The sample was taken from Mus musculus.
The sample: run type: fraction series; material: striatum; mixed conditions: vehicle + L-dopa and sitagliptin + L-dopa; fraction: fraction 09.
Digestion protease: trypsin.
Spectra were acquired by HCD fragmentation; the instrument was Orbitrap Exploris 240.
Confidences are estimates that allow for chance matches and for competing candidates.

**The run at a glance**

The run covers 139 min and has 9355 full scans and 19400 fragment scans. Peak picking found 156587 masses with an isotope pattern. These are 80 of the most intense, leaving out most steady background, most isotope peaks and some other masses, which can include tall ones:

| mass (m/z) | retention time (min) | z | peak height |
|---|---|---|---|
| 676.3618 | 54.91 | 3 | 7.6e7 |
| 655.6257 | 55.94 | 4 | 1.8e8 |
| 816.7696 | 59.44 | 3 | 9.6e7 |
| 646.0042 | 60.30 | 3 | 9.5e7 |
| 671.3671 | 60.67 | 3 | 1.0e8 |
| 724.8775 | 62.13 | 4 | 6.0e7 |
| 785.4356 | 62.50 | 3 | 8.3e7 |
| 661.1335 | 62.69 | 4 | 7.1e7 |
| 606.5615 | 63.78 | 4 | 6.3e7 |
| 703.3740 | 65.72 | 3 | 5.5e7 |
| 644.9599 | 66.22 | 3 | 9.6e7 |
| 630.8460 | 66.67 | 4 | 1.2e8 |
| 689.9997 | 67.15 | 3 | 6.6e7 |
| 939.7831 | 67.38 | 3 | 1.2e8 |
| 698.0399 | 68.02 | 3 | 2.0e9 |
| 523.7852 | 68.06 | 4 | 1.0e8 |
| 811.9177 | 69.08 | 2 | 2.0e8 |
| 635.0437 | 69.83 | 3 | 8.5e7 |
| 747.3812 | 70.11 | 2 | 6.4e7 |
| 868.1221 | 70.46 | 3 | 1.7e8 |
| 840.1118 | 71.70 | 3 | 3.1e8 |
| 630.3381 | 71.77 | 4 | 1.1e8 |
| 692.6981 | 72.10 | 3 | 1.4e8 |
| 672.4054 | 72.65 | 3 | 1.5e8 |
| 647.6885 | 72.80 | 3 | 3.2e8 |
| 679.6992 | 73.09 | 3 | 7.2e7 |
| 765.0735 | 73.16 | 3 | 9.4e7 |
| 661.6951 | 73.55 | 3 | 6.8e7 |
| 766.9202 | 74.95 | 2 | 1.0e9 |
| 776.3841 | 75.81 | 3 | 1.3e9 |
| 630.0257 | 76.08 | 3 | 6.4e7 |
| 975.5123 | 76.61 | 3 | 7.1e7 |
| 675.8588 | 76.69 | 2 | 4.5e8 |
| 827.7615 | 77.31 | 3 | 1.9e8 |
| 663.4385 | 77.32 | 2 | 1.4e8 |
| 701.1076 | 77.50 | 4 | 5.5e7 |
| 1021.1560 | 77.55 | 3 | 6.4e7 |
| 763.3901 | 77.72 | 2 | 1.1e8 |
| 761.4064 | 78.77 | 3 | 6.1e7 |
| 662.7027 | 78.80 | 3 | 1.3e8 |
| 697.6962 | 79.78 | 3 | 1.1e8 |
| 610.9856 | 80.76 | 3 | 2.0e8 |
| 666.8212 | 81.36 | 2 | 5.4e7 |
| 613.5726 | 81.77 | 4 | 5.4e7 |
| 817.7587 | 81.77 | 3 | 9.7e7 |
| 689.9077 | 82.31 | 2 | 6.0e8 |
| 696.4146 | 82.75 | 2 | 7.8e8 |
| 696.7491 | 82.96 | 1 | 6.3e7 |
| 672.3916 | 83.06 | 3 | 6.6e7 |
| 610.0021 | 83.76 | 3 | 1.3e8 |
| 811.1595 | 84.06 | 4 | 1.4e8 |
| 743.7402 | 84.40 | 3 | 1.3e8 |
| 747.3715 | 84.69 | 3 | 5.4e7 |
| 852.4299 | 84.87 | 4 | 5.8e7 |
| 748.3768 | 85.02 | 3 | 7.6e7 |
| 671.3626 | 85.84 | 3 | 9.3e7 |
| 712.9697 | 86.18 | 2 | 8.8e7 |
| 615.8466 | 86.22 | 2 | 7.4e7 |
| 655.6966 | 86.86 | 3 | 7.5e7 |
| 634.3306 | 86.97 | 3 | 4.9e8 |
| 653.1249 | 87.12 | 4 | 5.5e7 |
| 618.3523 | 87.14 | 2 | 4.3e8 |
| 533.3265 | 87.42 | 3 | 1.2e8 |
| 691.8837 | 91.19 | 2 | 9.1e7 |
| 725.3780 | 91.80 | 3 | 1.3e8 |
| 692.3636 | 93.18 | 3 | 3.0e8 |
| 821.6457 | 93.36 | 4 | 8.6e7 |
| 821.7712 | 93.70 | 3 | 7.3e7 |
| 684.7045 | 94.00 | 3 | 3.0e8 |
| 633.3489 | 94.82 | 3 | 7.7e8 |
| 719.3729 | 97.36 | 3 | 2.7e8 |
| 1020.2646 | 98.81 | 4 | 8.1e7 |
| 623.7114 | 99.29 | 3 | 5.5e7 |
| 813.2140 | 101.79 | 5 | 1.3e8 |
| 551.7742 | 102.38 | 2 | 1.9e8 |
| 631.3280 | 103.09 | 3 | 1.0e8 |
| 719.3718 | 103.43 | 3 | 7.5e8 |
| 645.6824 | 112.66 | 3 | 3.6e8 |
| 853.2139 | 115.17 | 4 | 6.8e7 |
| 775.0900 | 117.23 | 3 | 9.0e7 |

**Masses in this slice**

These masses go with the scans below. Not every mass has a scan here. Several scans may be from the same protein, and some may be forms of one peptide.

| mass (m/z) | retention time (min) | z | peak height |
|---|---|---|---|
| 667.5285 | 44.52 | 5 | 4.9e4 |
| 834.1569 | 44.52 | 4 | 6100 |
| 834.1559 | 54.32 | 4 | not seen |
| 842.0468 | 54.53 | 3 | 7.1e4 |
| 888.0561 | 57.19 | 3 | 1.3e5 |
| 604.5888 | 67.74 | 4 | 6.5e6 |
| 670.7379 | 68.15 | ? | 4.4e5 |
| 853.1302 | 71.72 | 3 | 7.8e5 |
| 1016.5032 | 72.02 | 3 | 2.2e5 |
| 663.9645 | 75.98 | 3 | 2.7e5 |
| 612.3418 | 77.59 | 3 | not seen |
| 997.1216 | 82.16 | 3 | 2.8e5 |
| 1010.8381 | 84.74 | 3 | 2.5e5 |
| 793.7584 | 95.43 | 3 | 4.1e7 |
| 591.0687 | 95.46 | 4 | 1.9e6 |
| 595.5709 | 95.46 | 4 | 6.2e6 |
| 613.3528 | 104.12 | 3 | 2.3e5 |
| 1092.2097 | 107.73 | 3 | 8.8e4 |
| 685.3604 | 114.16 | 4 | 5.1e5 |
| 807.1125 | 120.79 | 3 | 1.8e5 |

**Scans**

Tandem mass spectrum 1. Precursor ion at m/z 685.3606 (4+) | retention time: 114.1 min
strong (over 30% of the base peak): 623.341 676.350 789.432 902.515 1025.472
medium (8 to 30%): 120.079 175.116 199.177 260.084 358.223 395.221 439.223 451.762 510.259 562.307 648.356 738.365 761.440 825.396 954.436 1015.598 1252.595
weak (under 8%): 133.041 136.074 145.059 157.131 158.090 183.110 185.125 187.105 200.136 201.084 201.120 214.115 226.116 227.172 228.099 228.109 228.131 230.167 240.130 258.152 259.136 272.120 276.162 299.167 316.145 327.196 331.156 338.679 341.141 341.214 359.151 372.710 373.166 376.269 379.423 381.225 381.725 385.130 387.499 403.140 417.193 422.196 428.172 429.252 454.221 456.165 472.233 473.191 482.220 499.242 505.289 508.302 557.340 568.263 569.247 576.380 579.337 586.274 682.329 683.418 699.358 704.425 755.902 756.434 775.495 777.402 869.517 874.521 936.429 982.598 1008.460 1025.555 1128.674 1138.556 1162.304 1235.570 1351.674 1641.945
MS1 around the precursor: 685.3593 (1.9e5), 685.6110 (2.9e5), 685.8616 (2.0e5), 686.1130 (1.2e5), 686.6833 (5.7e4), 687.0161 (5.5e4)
Assignment: [TMT6plex]-QFGNILILSGDVNLAESDLAYTR (secure)
What each peak is:
120.08,imm F
136.07,imm Y
145.06,SG internal
157.13,LA-CO internal
158.09,y1-NH3
175.12,y1
183.11,LS-H2O internal
185.13,LA internal
199.18,IL-CO internal
200.14,NI-CO internal
201.08,AE internal
201.12,LS internal
214.12,VN internal
227.17,IL internal
228.13,NI internal
230.17,intact tag
258.15,y2-H2O
259.14,y2-NH3
260.08,SGD internal
272.12,GDV internal
276.16,y2
299.17,NLA internal
316.15,SDL internal
327.20,VNL internal
341.21,NIL internal
358.22,b1
359.15,SGDV internal
373.17,LSGD internal
403.14,AESD internal
422.20,y3-NH3
439.22,y3
505.29,b2
510.26,y4
562.31,b3
623.34,y5
648.36,a4
676.35,b4
738.37,y6
761.44,a5
789.43,b5
825.40,y7
874.52,a6
902.52,b6
936.43,y8-H2O
954.44,y8
1015.60,b7
1025.47,y9
1128.67,b8
1138.56,y10
1235.57,y11-NH3
1252.60,y11
1351.67,y12

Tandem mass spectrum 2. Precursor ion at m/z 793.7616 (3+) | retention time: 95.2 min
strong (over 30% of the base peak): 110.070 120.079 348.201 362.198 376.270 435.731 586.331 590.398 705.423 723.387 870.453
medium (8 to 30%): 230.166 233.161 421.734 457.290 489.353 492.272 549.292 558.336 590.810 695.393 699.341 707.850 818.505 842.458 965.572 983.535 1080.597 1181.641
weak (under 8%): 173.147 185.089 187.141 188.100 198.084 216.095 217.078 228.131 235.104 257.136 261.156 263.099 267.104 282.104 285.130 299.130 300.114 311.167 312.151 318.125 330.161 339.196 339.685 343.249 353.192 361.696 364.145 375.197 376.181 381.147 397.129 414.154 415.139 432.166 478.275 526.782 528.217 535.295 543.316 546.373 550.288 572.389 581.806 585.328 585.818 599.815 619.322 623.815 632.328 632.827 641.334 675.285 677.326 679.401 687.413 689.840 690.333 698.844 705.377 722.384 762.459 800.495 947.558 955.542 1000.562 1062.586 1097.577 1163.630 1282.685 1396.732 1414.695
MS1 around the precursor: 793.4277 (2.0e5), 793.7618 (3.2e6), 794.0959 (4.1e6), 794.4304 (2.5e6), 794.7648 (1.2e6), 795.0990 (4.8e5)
Assignment: [TMT6plex]-LNEHFLNTTDFLDTIK[TMT6plex] (secure)
What each peak is:
110.07,imm H
120.08,imm F
188.10,NT-CO internal
198.08,NT-H2O internal
216.10,NT internal
217.08,TD internal
228.13,LN internal
230.17,intact tag
233.16,FL-CO internal
235.10,DF-CO internal
257.14,HF-CO internal
261.16,FL internal
263.10,DF internal
267.10,EH internal
285.13,HF internal
300.11,TTD-H2O internal
312.15,LDT-H2O internal
318.13,TTD internal
330.16,LDT internal
343.25,b1
353.19,b4-H2O²⁺
362.20,b4²⁺
364.15,TDF internal
375.20,FLN internal
376.18,DFL internal
376.27,y1
381.15,NEH internal
432.17,NTTD internal
435.73,b5²⁺
457.29,b2
489.35,y2
492.27,b6²⁺
549.29,b7²⁺
558.34,a3
572.39,y3-H2O
586.33,b3
590.40,y3
590.81,b8-H2O²⁺
599.82,b8²⁺
641.33,b9-H2O²⁺
687.41,y4-H2O
695.39,a4
698.84,b10-H2O²⁺
699.34,b10-NH3²⁺
705.38,b4-H2O
705.42,y4
707.85,b10²⁺
723.39,b4
800.50,y5-H2O
818.51,y5
842.46,a5
870.45,b5
947.56,y6-H2O
955.54,a6
965.57,y6
983.54,b6
1062.59,y7-H2O
1080.60,y7
1097.58,b7
1163.63,y8-H2O
1181.64,y8
1282.69,y9
1396.73,y10
1414.70,b10

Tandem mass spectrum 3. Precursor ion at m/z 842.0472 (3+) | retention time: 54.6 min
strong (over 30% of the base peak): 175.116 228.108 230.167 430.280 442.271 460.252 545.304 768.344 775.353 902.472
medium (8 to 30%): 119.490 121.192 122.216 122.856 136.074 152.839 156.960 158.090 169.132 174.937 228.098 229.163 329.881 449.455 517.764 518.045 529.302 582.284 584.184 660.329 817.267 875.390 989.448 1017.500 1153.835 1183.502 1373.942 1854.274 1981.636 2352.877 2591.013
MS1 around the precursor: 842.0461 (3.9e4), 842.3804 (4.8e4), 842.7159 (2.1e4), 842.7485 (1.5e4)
Assignment: [TMT6plex]-SIDDDVDENEEDAYRSPLGR (secure)
What each peak is:
136.07,imm Y
158.09,y1-NH3
175.12,y1
230.17,intact tag
430.28,b2
442.27,y4
460.25,y8²⁺
517.76,y9²⁺
529.30,y5
545.30,b3
582.28,y10²⁺
660.33,b4
768.34,y13²⁺
775.35,b5
875.39,y15²⁺
902.47,y8-NH3
989.45,b7
1017.50,y9-NH3

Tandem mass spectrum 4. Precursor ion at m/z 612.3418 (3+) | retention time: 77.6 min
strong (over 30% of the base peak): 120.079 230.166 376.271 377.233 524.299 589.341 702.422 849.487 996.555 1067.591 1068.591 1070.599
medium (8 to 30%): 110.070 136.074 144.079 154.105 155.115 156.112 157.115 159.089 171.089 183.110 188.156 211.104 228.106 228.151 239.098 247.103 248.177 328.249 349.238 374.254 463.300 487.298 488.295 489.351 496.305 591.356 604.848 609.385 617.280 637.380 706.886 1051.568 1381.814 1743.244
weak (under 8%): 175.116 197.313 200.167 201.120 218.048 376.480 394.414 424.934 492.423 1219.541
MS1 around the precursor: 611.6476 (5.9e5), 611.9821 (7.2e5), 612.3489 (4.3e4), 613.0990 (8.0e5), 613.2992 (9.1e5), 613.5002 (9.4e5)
Assignment: unassigned

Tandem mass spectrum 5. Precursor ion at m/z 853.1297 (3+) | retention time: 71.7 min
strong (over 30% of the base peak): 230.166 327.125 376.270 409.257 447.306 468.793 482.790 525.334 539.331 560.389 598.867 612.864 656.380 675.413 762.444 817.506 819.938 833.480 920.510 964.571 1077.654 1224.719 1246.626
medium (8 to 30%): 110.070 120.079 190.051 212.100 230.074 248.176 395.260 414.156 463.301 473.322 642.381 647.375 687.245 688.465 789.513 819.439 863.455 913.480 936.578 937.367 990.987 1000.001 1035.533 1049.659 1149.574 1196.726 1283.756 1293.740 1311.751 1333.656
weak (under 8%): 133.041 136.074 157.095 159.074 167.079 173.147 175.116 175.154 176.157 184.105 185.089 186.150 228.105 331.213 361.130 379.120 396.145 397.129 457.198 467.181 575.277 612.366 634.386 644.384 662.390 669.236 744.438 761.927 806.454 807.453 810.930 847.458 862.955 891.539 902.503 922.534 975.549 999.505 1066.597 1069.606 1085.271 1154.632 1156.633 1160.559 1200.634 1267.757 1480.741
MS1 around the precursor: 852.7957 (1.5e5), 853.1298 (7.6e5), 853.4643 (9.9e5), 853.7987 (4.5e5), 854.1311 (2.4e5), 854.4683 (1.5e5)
Assignment: [TMT6plex]-TK[TMT6plex]EFLFSPNDSASDIAK[TMT6plex] (secure)
What each peak is:
120.08,imm F
157.10,SP-CO internal
159.07,SA internal
167.08,SP-H2O internal
184.11,PN-CO internal
185.09,SP internal
212.10,PN internal
230.07,ND internal
230.17,intact tag
327.13,PND internal
331.21,b1
361.13,DSAS internal
376.27,y1
409.26,b3²⁺
414.16,SPND internal
447.31,y2
482.79,b4²⁺
539.33,b5²⁺
560.39,y3
612.86,b6²⁺
647.38,b7-H2O²⁺
656.38,b7²⁺
675.41,y4
688.47,b2
744.44,y5-H2O
761.93,b9²⁺
762.44,y5
789.51,a3
810.93,b10-NH3²⁺
817.51,b3
819.44,b10²⁺
819.94,b10²⁺ M+1
833.48,y6
847.46,precursor-NH3³⁺
862.96,b11²⁺
863.46,b11²⁺ M+1
902.50,y7-H2O
920.51,y7
936.58,a4
964.57,b4
990.99,b14-NH3²⁺
999.51,b14²⁺
1000.00,b14²⁺ M+1
1035.53,y8
1049.66,a5
1077.65,b5
1149.57,y9
1196.73,a6
1224.72,b6
1246.63,y10
1283.76,a7
1293.74,b7-H2O
1311.75,b7
1333.66,y11

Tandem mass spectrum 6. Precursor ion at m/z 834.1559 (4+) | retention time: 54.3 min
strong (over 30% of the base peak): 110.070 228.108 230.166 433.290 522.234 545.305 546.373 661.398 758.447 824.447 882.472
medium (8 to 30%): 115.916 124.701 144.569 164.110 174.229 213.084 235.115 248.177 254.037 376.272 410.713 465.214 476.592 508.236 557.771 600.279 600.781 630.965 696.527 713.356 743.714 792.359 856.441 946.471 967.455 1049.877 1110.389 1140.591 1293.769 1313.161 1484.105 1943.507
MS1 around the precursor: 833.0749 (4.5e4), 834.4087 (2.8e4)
Assignment: [TMT6plex]-SVESC[Carbamidomethyl]HNVGLLAHDGQVNEDGQPDLGK[TMT6plex] (probable)
What each peak is:
110.07,imm H
213.08,PD internal
230.17,intact tag
376.27,y1
433.29,y2
465.21,b6²⁺
522.23,b7²⁺
545.31,b3
546.37,y3
600.28,b9²⁺
600.78,b9²⁺ M+1
661.40,y4
713.36,b11²⁺
758.45,y5
792.36,b5
967.46,b16²⁺

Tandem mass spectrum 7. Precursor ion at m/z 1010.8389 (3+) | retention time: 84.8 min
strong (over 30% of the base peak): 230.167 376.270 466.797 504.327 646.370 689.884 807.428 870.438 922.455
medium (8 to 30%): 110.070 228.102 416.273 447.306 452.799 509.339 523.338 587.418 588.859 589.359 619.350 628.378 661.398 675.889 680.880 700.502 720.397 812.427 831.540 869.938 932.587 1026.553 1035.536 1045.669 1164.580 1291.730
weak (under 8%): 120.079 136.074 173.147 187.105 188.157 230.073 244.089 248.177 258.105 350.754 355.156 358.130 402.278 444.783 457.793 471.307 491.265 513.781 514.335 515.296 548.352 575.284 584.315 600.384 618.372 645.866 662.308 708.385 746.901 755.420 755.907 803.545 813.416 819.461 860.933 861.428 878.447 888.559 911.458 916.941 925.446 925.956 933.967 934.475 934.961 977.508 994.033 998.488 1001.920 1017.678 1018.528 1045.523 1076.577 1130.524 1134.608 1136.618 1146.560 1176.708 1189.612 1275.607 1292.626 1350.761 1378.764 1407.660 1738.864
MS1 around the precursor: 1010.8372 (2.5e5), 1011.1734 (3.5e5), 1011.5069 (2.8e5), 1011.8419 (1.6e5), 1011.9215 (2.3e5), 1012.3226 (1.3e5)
Assignment: [TMT6plex]-K[TMT6plex]LMTIMDSMNDQELDSTDGAK[TMT6plex] (secure)
What each peak is:
230.07,ND internal
230.17,intact tag
244.09,DQ internal
258.11,QE internal
350.75,b2²⁺
358.13,NDQ internal
376.27,y1
416.27,b3²⁺
447.31,y2
457.79,b4-H2O²⁺
466.80,b4²⁺
504.33,y3
514.34,b5-H2O²⁺
523.34,b5²⁺
587.42,b1
588.86,b6²⁺
589.36,b6²⁺ M+1
619.35,y4
646.37,b7²⁺
680.88,b8-H2O²⁺
689.88,b8²⁺
700.50,b2
720.40,y5
803.55,a3
807.43,y6
812.43,b10²⁺
831.54,b3
860.93,b11-H2O²⁺
861.43,b11-NH3²⁺
869.94,b11²⁺
870.44,b11²⁺ M+1
922.46,y7
925.45,b12-NH3²⁺
925.96,b12-NH3²⁺ M+1
932.59,b4
933.97,b12²⁺
934.48,b12²⁺ M+1
998.49,b13²⁺
1017.68,a5
1035.54,y8
1045.67,b5
1146.56,y9-H2O
1164.58,y9
1176.71,b6
1275.61,y10-NH3
1291.73,b7
1292.63,y10
1350.76,a8
1378.76,b8
1407.66,y11
1738.86,b11

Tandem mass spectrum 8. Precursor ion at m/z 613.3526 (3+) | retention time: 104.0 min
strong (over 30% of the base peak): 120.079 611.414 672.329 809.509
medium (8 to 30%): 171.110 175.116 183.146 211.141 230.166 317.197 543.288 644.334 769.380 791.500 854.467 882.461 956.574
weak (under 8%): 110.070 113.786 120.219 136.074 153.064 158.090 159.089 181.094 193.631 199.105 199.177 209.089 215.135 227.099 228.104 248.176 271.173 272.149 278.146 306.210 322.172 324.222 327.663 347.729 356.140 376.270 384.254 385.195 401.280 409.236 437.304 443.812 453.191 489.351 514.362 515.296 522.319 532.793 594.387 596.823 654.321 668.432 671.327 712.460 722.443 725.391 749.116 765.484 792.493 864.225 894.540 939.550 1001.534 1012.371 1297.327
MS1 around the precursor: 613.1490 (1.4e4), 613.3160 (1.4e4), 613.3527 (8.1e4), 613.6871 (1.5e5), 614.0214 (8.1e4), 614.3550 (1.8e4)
Assignment: [TMT6plex]-SPEEPLFPTPLLLR (secure)
What each peak is:
120.08,imm F
158.09,y1-NH3
171.11,PT-CO internal
175.12,y1
181.09,PT-H2O internal
183.15,PL-CO internal
199.11,PT internal
209.09,PE-H2O internal
211.14,PL internal
227.10,PE internal
230.17,intact tag
271.17,y2-NH3
306.21,y5²⁺
317.20,b1
324.22,PLL internal
347.73,y6-H2O²⁺
356.14,PEE internal
384.25,y3-NH3
401.28,y3
409.24,PTPL internal
437.30,PLLL internal
453.19,PEEP internal
514.36,y4
515.30,a3
522.32,PTPLL internal
543.29,b3
594.39,y5-NH3
611.41,y5
644.33,a4
654.32,b4-H2O
672.33,b4
712.46,y6
769.38,b5
791.50,y7-H2O
809.51,y7
854.47,a6
882.46,b6
939.55,y8-NH3
956.57,y8

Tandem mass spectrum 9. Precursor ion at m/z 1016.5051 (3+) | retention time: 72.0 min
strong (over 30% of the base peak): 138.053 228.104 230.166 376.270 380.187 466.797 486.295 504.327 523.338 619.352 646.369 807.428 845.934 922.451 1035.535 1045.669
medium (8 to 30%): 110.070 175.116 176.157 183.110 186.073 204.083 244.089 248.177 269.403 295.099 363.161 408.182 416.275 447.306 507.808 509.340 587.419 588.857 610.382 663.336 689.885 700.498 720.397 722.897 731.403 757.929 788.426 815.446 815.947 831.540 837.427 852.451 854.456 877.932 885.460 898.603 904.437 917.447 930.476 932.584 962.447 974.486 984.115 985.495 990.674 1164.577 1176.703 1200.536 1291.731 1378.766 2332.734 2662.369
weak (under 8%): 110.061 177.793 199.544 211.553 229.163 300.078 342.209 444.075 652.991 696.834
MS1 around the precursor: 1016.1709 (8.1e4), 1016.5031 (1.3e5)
Assignment: [TMT6plex]-K[TMT6plex]LMTIMDSM[Oxidation]NDQELDSTDGAK[TMT6plex] isolated at M+1 (secure)
What each peak is:
230.17,intact tag
244.09,DQ internal
376.27,y1
416.28,b3²⁺
447.31,y2
466.80,b4²⁺
504.33,y3
523.34,b5²⁺
587.42,b1
588.86,b6²⁺
619.35,y4
646.37,b7²⁺
689.89,b8²⁺
700.50,b2
720.40,y5
807.43,y6
831.54,b3
877.93,b11²⁺
904.44,y7-H2O
922.45,y7
932.58,b4
1035.54,y8
1045.67,b5
1164.58,y9
1176.70,b6
1291.73,b7
1378.77,b8

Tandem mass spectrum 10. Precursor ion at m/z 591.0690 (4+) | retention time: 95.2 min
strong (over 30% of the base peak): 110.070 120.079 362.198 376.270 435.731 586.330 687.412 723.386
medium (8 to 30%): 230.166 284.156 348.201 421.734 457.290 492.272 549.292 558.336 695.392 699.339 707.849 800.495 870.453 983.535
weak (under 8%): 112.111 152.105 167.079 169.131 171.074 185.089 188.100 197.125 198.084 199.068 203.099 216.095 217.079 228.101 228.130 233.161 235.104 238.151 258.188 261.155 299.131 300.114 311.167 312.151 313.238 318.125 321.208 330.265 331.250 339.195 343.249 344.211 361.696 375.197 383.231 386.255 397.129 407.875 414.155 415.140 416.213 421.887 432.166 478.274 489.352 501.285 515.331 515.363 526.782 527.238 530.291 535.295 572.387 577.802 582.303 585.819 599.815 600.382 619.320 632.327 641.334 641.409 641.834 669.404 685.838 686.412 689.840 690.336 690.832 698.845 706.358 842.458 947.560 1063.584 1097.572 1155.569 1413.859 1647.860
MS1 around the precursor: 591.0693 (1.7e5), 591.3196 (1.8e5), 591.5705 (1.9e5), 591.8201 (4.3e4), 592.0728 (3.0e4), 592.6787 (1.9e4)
Relative to scan 2, this peptide measures about 18.02 Da lighter. The peaks in common include scan 2's b6, b6²⁺, b7, b7²⁺, b8²⁺, b10²⁺, y1 and y2. Moved by the same mass: scan 2's y3 to 572.39, y4 to 687.41, y5 to 800.50, y6 to 947.56.
Assignment: [TMT6plex]-LNEHFLNTTDFLDT[Dehydrated]IK[TMT6plex] (favoured); else [TMT6plex]-LNEHFLNTTDFLD[Dehydrated]TIK[TMT6plex] (outside chance)
What each peak is for the leading candidate:
110.07,imm H
120.08,imm F
169.13,T[Dehydrated]I-CO internal
171.07,DT[Dehydrated]-CO internal
185.09,TT-H2O internal
188.10,NT-CO internal
197.13,T[Dehydrated]I internal
198.08,NT-H2O internal
199.07,DT[Dehydrated] internal
203.10,TT internal
216.10,NT internal
217.08,TD internal
228.13,LN internal
230.17,intact tag
233.16,FL-CO internal
261.16,FL internal
300.11,TTD-H2O internal
312.15,LDT[Dehydrated] internal
318.13,TTD internal
343.25,b1
344.21,y4²⁺
362.20,b4²⁺
375.20,FLN internal
376.27,y1
432.17,NTTD internal
435.73,b5²⁺
457.29,b2
489.35,y2
492.27,b6²⁺
549.29,b7²⁺
558.34,a3
572.39,y3
586.33,b3
599.82,b8²⁺
641.33,b9-H2O²⁺
669.40,y4-H2O
687.41,y4
695.39,a4
698.85,b10-H2O²⁺
699.34,b10-NH3²⁺
706.36,b4-NH3
707.85,b10²⁺
723.39,b4
800.50,y5
842.46,a5
870.45,b5
947.56,y6
983.54,b6
1097.57,b7

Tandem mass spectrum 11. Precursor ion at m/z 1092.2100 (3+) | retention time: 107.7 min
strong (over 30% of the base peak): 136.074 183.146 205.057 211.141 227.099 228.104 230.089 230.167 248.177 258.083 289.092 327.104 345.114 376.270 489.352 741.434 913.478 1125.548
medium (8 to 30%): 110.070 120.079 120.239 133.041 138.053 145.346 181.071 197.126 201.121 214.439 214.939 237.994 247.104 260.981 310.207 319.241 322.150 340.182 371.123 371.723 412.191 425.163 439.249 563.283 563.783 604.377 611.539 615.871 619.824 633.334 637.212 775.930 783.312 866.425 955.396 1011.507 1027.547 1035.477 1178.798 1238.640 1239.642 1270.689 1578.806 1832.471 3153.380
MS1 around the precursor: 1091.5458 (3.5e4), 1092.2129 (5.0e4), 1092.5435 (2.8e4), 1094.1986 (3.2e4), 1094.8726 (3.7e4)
Assignment: unassigned

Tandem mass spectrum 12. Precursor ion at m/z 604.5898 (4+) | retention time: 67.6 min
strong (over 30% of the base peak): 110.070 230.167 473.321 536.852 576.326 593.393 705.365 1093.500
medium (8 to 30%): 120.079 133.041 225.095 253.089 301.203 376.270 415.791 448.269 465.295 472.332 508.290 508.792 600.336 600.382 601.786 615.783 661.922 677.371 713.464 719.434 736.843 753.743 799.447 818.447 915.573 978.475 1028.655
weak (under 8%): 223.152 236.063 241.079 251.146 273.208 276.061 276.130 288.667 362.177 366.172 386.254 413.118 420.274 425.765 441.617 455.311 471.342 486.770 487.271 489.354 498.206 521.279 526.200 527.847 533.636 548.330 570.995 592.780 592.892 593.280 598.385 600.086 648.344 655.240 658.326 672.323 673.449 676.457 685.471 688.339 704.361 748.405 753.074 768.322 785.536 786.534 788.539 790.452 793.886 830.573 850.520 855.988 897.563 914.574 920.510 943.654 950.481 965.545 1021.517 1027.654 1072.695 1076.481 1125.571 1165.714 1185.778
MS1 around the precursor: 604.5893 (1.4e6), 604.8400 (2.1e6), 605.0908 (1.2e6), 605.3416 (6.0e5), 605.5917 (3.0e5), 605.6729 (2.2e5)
Assignment: [TMT6plex]-AFQELC[Carbamidomethyl]DHLELK[TMT6plex]PK[TMT6plex] (secure)
What each peak is:
110.07,imm H
120.08,imm F
133.04,imm C(cam)
223.15,HL-CO internal
225.10,DH-CO internal
230.17,intact tag
251.15,HL internal
253.09,DH internal
273.21,a1
276.06,C[Carbamidomethyl]D internal
276.13,FQ internal
301.20,b1
366.17,DHL internal
376.27,y1
413.12,C[Carbamidomethyl]DH internal
415.79,y3²⁺
420.27,a2
441.62,y7³⁺
448.27,b2
455.31,y2-H2O
471.34,LK[TMT6plex] internal
472.33,y4²⁺
473.32,y2
526.20,LC[Carbamidomethyl]DH internal
527.85,y5-H2O²⁺
536.85,y5²⁺
548.33,a3
571.00,y10³⁺
576.33,b3
593.39,y6²⁺
600.09,precursor-H2O⁴⁺
600.34,precursor-NH3⁴⁺
600.38,ELK[TMT6plex] internal
615.78,b8²⁺
648.34,b12³⁺
661.92,y7²⁺
672.32,b9²⁺
677.37,a4
688.34,b4-NH3
705.37,b4
713.46,LELK[TMT6plex] internal
719.43,y8²⁺
736.84,b10²⁺
790.45,a5
799.45,y9²⁺
818.45,b5
830.57,y3
855.99,y10²⁺
920.51,y11²⁺
943.65,y4
950.48,a6
978.48,b6
1072.70,y5
1076.48,b7-NH3
1093.50,b7
1185.78,y6

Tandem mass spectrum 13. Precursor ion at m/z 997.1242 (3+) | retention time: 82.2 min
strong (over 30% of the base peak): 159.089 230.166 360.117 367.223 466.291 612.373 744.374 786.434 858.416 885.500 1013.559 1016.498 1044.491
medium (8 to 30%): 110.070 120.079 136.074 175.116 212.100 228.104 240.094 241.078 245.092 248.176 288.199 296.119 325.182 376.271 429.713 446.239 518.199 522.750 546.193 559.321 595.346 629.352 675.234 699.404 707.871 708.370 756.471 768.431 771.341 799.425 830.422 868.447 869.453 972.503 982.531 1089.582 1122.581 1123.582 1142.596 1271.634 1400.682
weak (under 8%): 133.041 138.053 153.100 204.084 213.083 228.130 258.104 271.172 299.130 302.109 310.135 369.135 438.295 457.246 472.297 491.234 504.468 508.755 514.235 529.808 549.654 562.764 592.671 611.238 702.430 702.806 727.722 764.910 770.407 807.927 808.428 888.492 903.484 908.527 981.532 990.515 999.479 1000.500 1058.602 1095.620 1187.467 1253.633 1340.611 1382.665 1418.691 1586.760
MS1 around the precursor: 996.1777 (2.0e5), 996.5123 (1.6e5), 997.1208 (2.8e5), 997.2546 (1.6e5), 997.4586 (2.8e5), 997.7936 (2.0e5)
Assignment: [TMT6plex]-HVYDNWPM[Oxidation]DWEEEQVSSPNILR (secure)
What each peak is:
110.07,imm H
136.07,imm Y
159.09,imm W
175.12,y1
212.10,PN internal
228.13,QV internal
230.17,intact tag
240.09,EQ-H2O internal
245.09,PM[Oxidation] internal
258.10,EQ internal
271.17,y2-NH3
288.20,y2
299.13,SPN internal
302.11,DW internal
325.18,PNI internal
360.12,PM[Oxidation]D internal
367.22,b1
429.71,b5²⁺
438.30,a2
466.29,b2
514.24,b6-NH3²⁺
522.75,b6²⁺
546.19,WPM[Oxidation]D internal
562.76,b7-NH3²⁺
595.35,y5-NH3
612.37,y5
629.35,b3
675.23,PM[Oxidation]DWE internal
699.40,y6
744.37,b4
768.43,y7-H2O
786.43,y7
830.42,a5
858.42,b5
885.50,y8
1013.56,y9
1016.50,a6
1044.49,b6
1142.60,y10
1253.63,y11-H2O
1271.63,y11
1382.67,y12-H2O
1400.68,y12
1586.76,y13
Another precursor seems to contribute: [TMT6plex]-SELPPDLIPPSK[TMT6plex]EPAADPPETQEA, 3+, precursor 996.18. Ions: b2 446.24, b3 559.32, y7 771.34, b6 868.45, b7 981.53

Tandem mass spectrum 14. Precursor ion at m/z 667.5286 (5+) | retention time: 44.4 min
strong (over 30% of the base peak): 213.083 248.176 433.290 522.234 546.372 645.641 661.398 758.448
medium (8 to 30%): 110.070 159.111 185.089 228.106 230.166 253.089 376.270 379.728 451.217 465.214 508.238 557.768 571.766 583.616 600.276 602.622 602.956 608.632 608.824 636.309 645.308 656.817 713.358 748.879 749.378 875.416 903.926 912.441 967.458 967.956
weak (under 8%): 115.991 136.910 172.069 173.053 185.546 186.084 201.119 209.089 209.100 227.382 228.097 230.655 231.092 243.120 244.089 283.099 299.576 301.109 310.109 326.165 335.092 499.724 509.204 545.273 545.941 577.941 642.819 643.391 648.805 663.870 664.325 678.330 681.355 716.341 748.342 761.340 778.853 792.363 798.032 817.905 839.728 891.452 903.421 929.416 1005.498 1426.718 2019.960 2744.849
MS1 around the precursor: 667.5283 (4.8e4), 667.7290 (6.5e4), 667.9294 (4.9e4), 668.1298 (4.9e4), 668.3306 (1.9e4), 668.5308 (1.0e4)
The same neutral mass as scan 6, in a different charge state, but 10 min earlier. The peaks in common include that scan's b9²⁺, b11²⁺, b16²⁺, y1, y2, y3, y4 and y5.
Assignment: [TMT6plex]-SVESC[Carbamidomethyl]HNVGLLAHDGQVNEDGQPDLGK[TMT6plex] (secure)
What each peak is:
110.07,imm H
173.05,DG internal
185.09,PD-CO internal
186.08,GQ internal
209.10,AH internal
213.08,PD internal
230.17,intact tag
244.09,NE internal
253.09,HD internal
301.11,DGQ internal
310.11,HDG internal
326.17,PDL internal
376.27,y1
379.73,y5²⁺
433.29,y2
465.21,b6²⁺
522.23,b7²⁺
545.27,b13³⁺
546.37,y3
571.77,b8²⁺
583.62,b14³⁺
600.28,b9²⁺
602.62,b15³⁺
602.96,b15³⁺ M+1
643.39,y4-H2O
645.31,b16³⁺
645.64,b16³⁺ M+1
656.82,b10²⁺
661.40,y4
678.33,b17³⁺
713.36,b11²⁺
716.34,b18³⁺
748.88,b12²⁺
749.38,b12²⁺ M+1
758.45,y5
792.36,b5
903.42,b15²⁺
903.93,b15²⁺ M+1
929.42,b6
967.46,b16²⁺
967.96,b16²⁺ M+1

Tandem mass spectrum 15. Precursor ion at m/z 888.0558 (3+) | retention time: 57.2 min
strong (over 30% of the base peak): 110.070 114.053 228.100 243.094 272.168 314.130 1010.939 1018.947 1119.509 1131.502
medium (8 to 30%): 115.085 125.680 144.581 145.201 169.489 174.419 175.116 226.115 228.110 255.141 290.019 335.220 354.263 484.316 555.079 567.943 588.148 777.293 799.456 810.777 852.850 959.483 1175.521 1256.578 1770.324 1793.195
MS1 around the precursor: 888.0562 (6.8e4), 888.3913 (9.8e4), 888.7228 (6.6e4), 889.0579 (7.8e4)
Assignment: [Acetyl]-AEASPQPGRYFC[Carbamidomethyl]HC[Carbamidomethyl]C[Carbamidomethyl]SVEIVPR (secure)
What each peak is:
110.07,imm H
114.05,b1
175.12,y1
226.12,PQ internal
243.09,b2
255.14,y2-NH3
272.17,y2
314.13,b3
484.32,y4
799.46,y7
959.48,y8
1018.95,y16²⁺
1119.51,y9
1131.50,y18²⁺
1256.58,y10

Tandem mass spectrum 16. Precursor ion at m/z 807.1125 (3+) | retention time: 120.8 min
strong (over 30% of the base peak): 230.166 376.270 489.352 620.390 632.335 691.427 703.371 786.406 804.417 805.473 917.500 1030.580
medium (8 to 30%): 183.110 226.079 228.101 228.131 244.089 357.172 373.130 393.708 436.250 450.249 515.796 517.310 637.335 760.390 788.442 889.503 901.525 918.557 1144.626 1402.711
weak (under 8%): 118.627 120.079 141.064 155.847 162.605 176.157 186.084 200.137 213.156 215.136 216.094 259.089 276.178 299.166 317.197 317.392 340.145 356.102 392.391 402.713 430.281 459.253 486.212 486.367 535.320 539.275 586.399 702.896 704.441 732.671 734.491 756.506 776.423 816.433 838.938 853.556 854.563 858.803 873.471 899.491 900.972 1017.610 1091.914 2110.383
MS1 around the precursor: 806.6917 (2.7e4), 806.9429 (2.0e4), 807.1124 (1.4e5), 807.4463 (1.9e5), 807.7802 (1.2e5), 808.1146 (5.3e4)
Assignment: [TMT6plex]-SLSN[Deamidated]ATIINEEVLNAMLK[TMT6plex] (secure)
What each peak is:
186.08,NA internal
200.14,IN-CO internal
213.16,VL internal
215.14,TI internal
216.09,NE-CO internal
226.08,NE-H2O internal
228.13,IN internal
230.17,intact tag
244.09,NE internal
259.09,EE internal
299.17,LNA internal
317.20,b1
357.17,INE internal
373.13,NEE internal
376.27,y1
430.28,b2
486.21,INEE internal
489.35,y2
517.31,b3
620.39,y3
632.34,b4
691.43,y4
703.37,b5
776.42,a6
786.41,b6-H2O
788.44,y5-NH3
804.42,b6
805.47,y5
889.50,a7
899.49,b7-H2O
901.53,y6-NH3
917.50,b7
918.56,y6
1017.61,y7
1030.58,b8
1144.63,b9
1402.71,b11

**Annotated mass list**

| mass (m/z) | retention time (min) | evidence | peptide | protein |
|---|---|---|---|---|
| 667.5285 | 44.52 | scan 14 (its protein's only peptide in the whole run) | [TMT6plex]-SVESC[Carbamidomethyl]HNVGLLAHDGQVNEDGQPDLGK[TMT6plex] | Coa7 (rests on one peptide) |
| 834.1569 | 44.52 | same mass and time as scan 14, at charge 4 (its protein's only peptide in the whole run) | [TMT6plex]-SVESC[Carbamidomethyl]HNVGLLAHDGQVNEDGQPDLGK[TMT6plex] | Coa7 (rests on one peptide) |
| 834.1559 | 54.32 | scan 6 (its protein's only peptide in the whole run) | [TMT6plex]-SVESC[Carbamidomethyl]HNVGLLAHDGQVNEDGQPDLGK[TMT6plex] | Coa7 (rests on one peptide) |
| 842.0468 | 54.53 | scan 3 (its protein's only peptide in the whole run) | [TMT6plex]-SIDDDVDENEEDAYRSPLGR | Snx29 (rests on one peptide) |
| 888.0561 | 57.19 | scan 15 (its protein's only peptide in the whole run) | [Acetyl]-AEASPQPGRYFC[Carbamidomethyl]HC[Carbamidomethyl]C[Carbamidomethyl]SVEIVPR | Rnf126 (rests on one peptide) |
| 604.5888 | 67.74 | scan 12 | [TMT6plex]-AFQELC[Carbamidomethyl]DHLELK[TMT6plex]PK[TMT6plex] | Mical3 |
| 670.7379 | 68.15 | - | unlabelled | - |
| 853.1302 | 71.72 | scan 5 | [TMT6plex]-TK[TMT6plex]EFLFSPNDSASDIAK[TMT6plex] | Ubl3 |
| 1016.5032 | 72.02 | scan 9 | [TMT6plex]-K[TMT6plex]LMTIMDSM[Oxidation]NDQELDSTDGAK[TMT6plex] isolated at M+1 | Srp54 |
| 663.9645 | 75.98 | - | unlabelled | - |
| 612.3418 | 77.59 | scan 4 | unlabelled | - |
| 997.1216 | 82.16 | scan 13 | [TMT6plex]-HVYDNWPM[Oxidation]DWEEEQVSSPNILR | Ubl3 |
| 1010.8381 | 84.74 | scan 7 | [TMT6plex]-K[TMT6plex]LMTIMDSMNDQELDSTDGAK[TMT6plex] | Srp54 |
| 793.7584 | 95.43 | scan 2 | [TMT6plex]-LNEHFLNTTDFLDTIK[TMT6plex] | Idh2 |
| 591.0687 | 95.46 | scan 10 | [TMT6plex]-LNEHFLNTTDFLDT[Dehydrated]IK[TMT6plex] (site uncertain) | Idh2 |
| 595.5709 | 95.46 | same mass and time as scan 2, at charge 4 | [TMT6plex]-LNEHFLNTTDFLDTIK[TMT6plex] | Idh2 |
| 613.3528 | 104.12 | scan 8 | [TMT6plex]-SPEEPLFPTPLLLR | Mical3 |
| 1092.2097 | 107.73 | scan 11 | unlabelled | - |
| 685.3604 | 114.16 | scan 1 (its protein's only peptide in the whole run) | [TMT6plex]-QFGNILILSGDVNLAESDLAYTR | Sms (rests on one peptide) |
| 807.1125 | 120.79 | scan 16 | [TMT6plex]-SLSN[Deamidated]ATIINEEVLNAMLK[TMT6plex] | Srp54 |

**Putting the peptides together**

- Scans 5 and 13: 2 peptides of Ubiquitin-like protein 3 (Ubl3, Q9Z2M6). These scans cover residues 21-59 of its 117 residues.
- Scans 7, 9 and 16: 2 peptides of Signal recognition particle subunit SRP54 (Srp54, P14576). These scans cover residues 16-33 and 374-394 of its 504 residues.
- Scans 8 and 12: 2 peptides of [F-actin]-monooxygenase MICAL3 (Mical3, Q8CJ19). These scans cover residues 31-44 and 1187-1200 of its 1993 residues.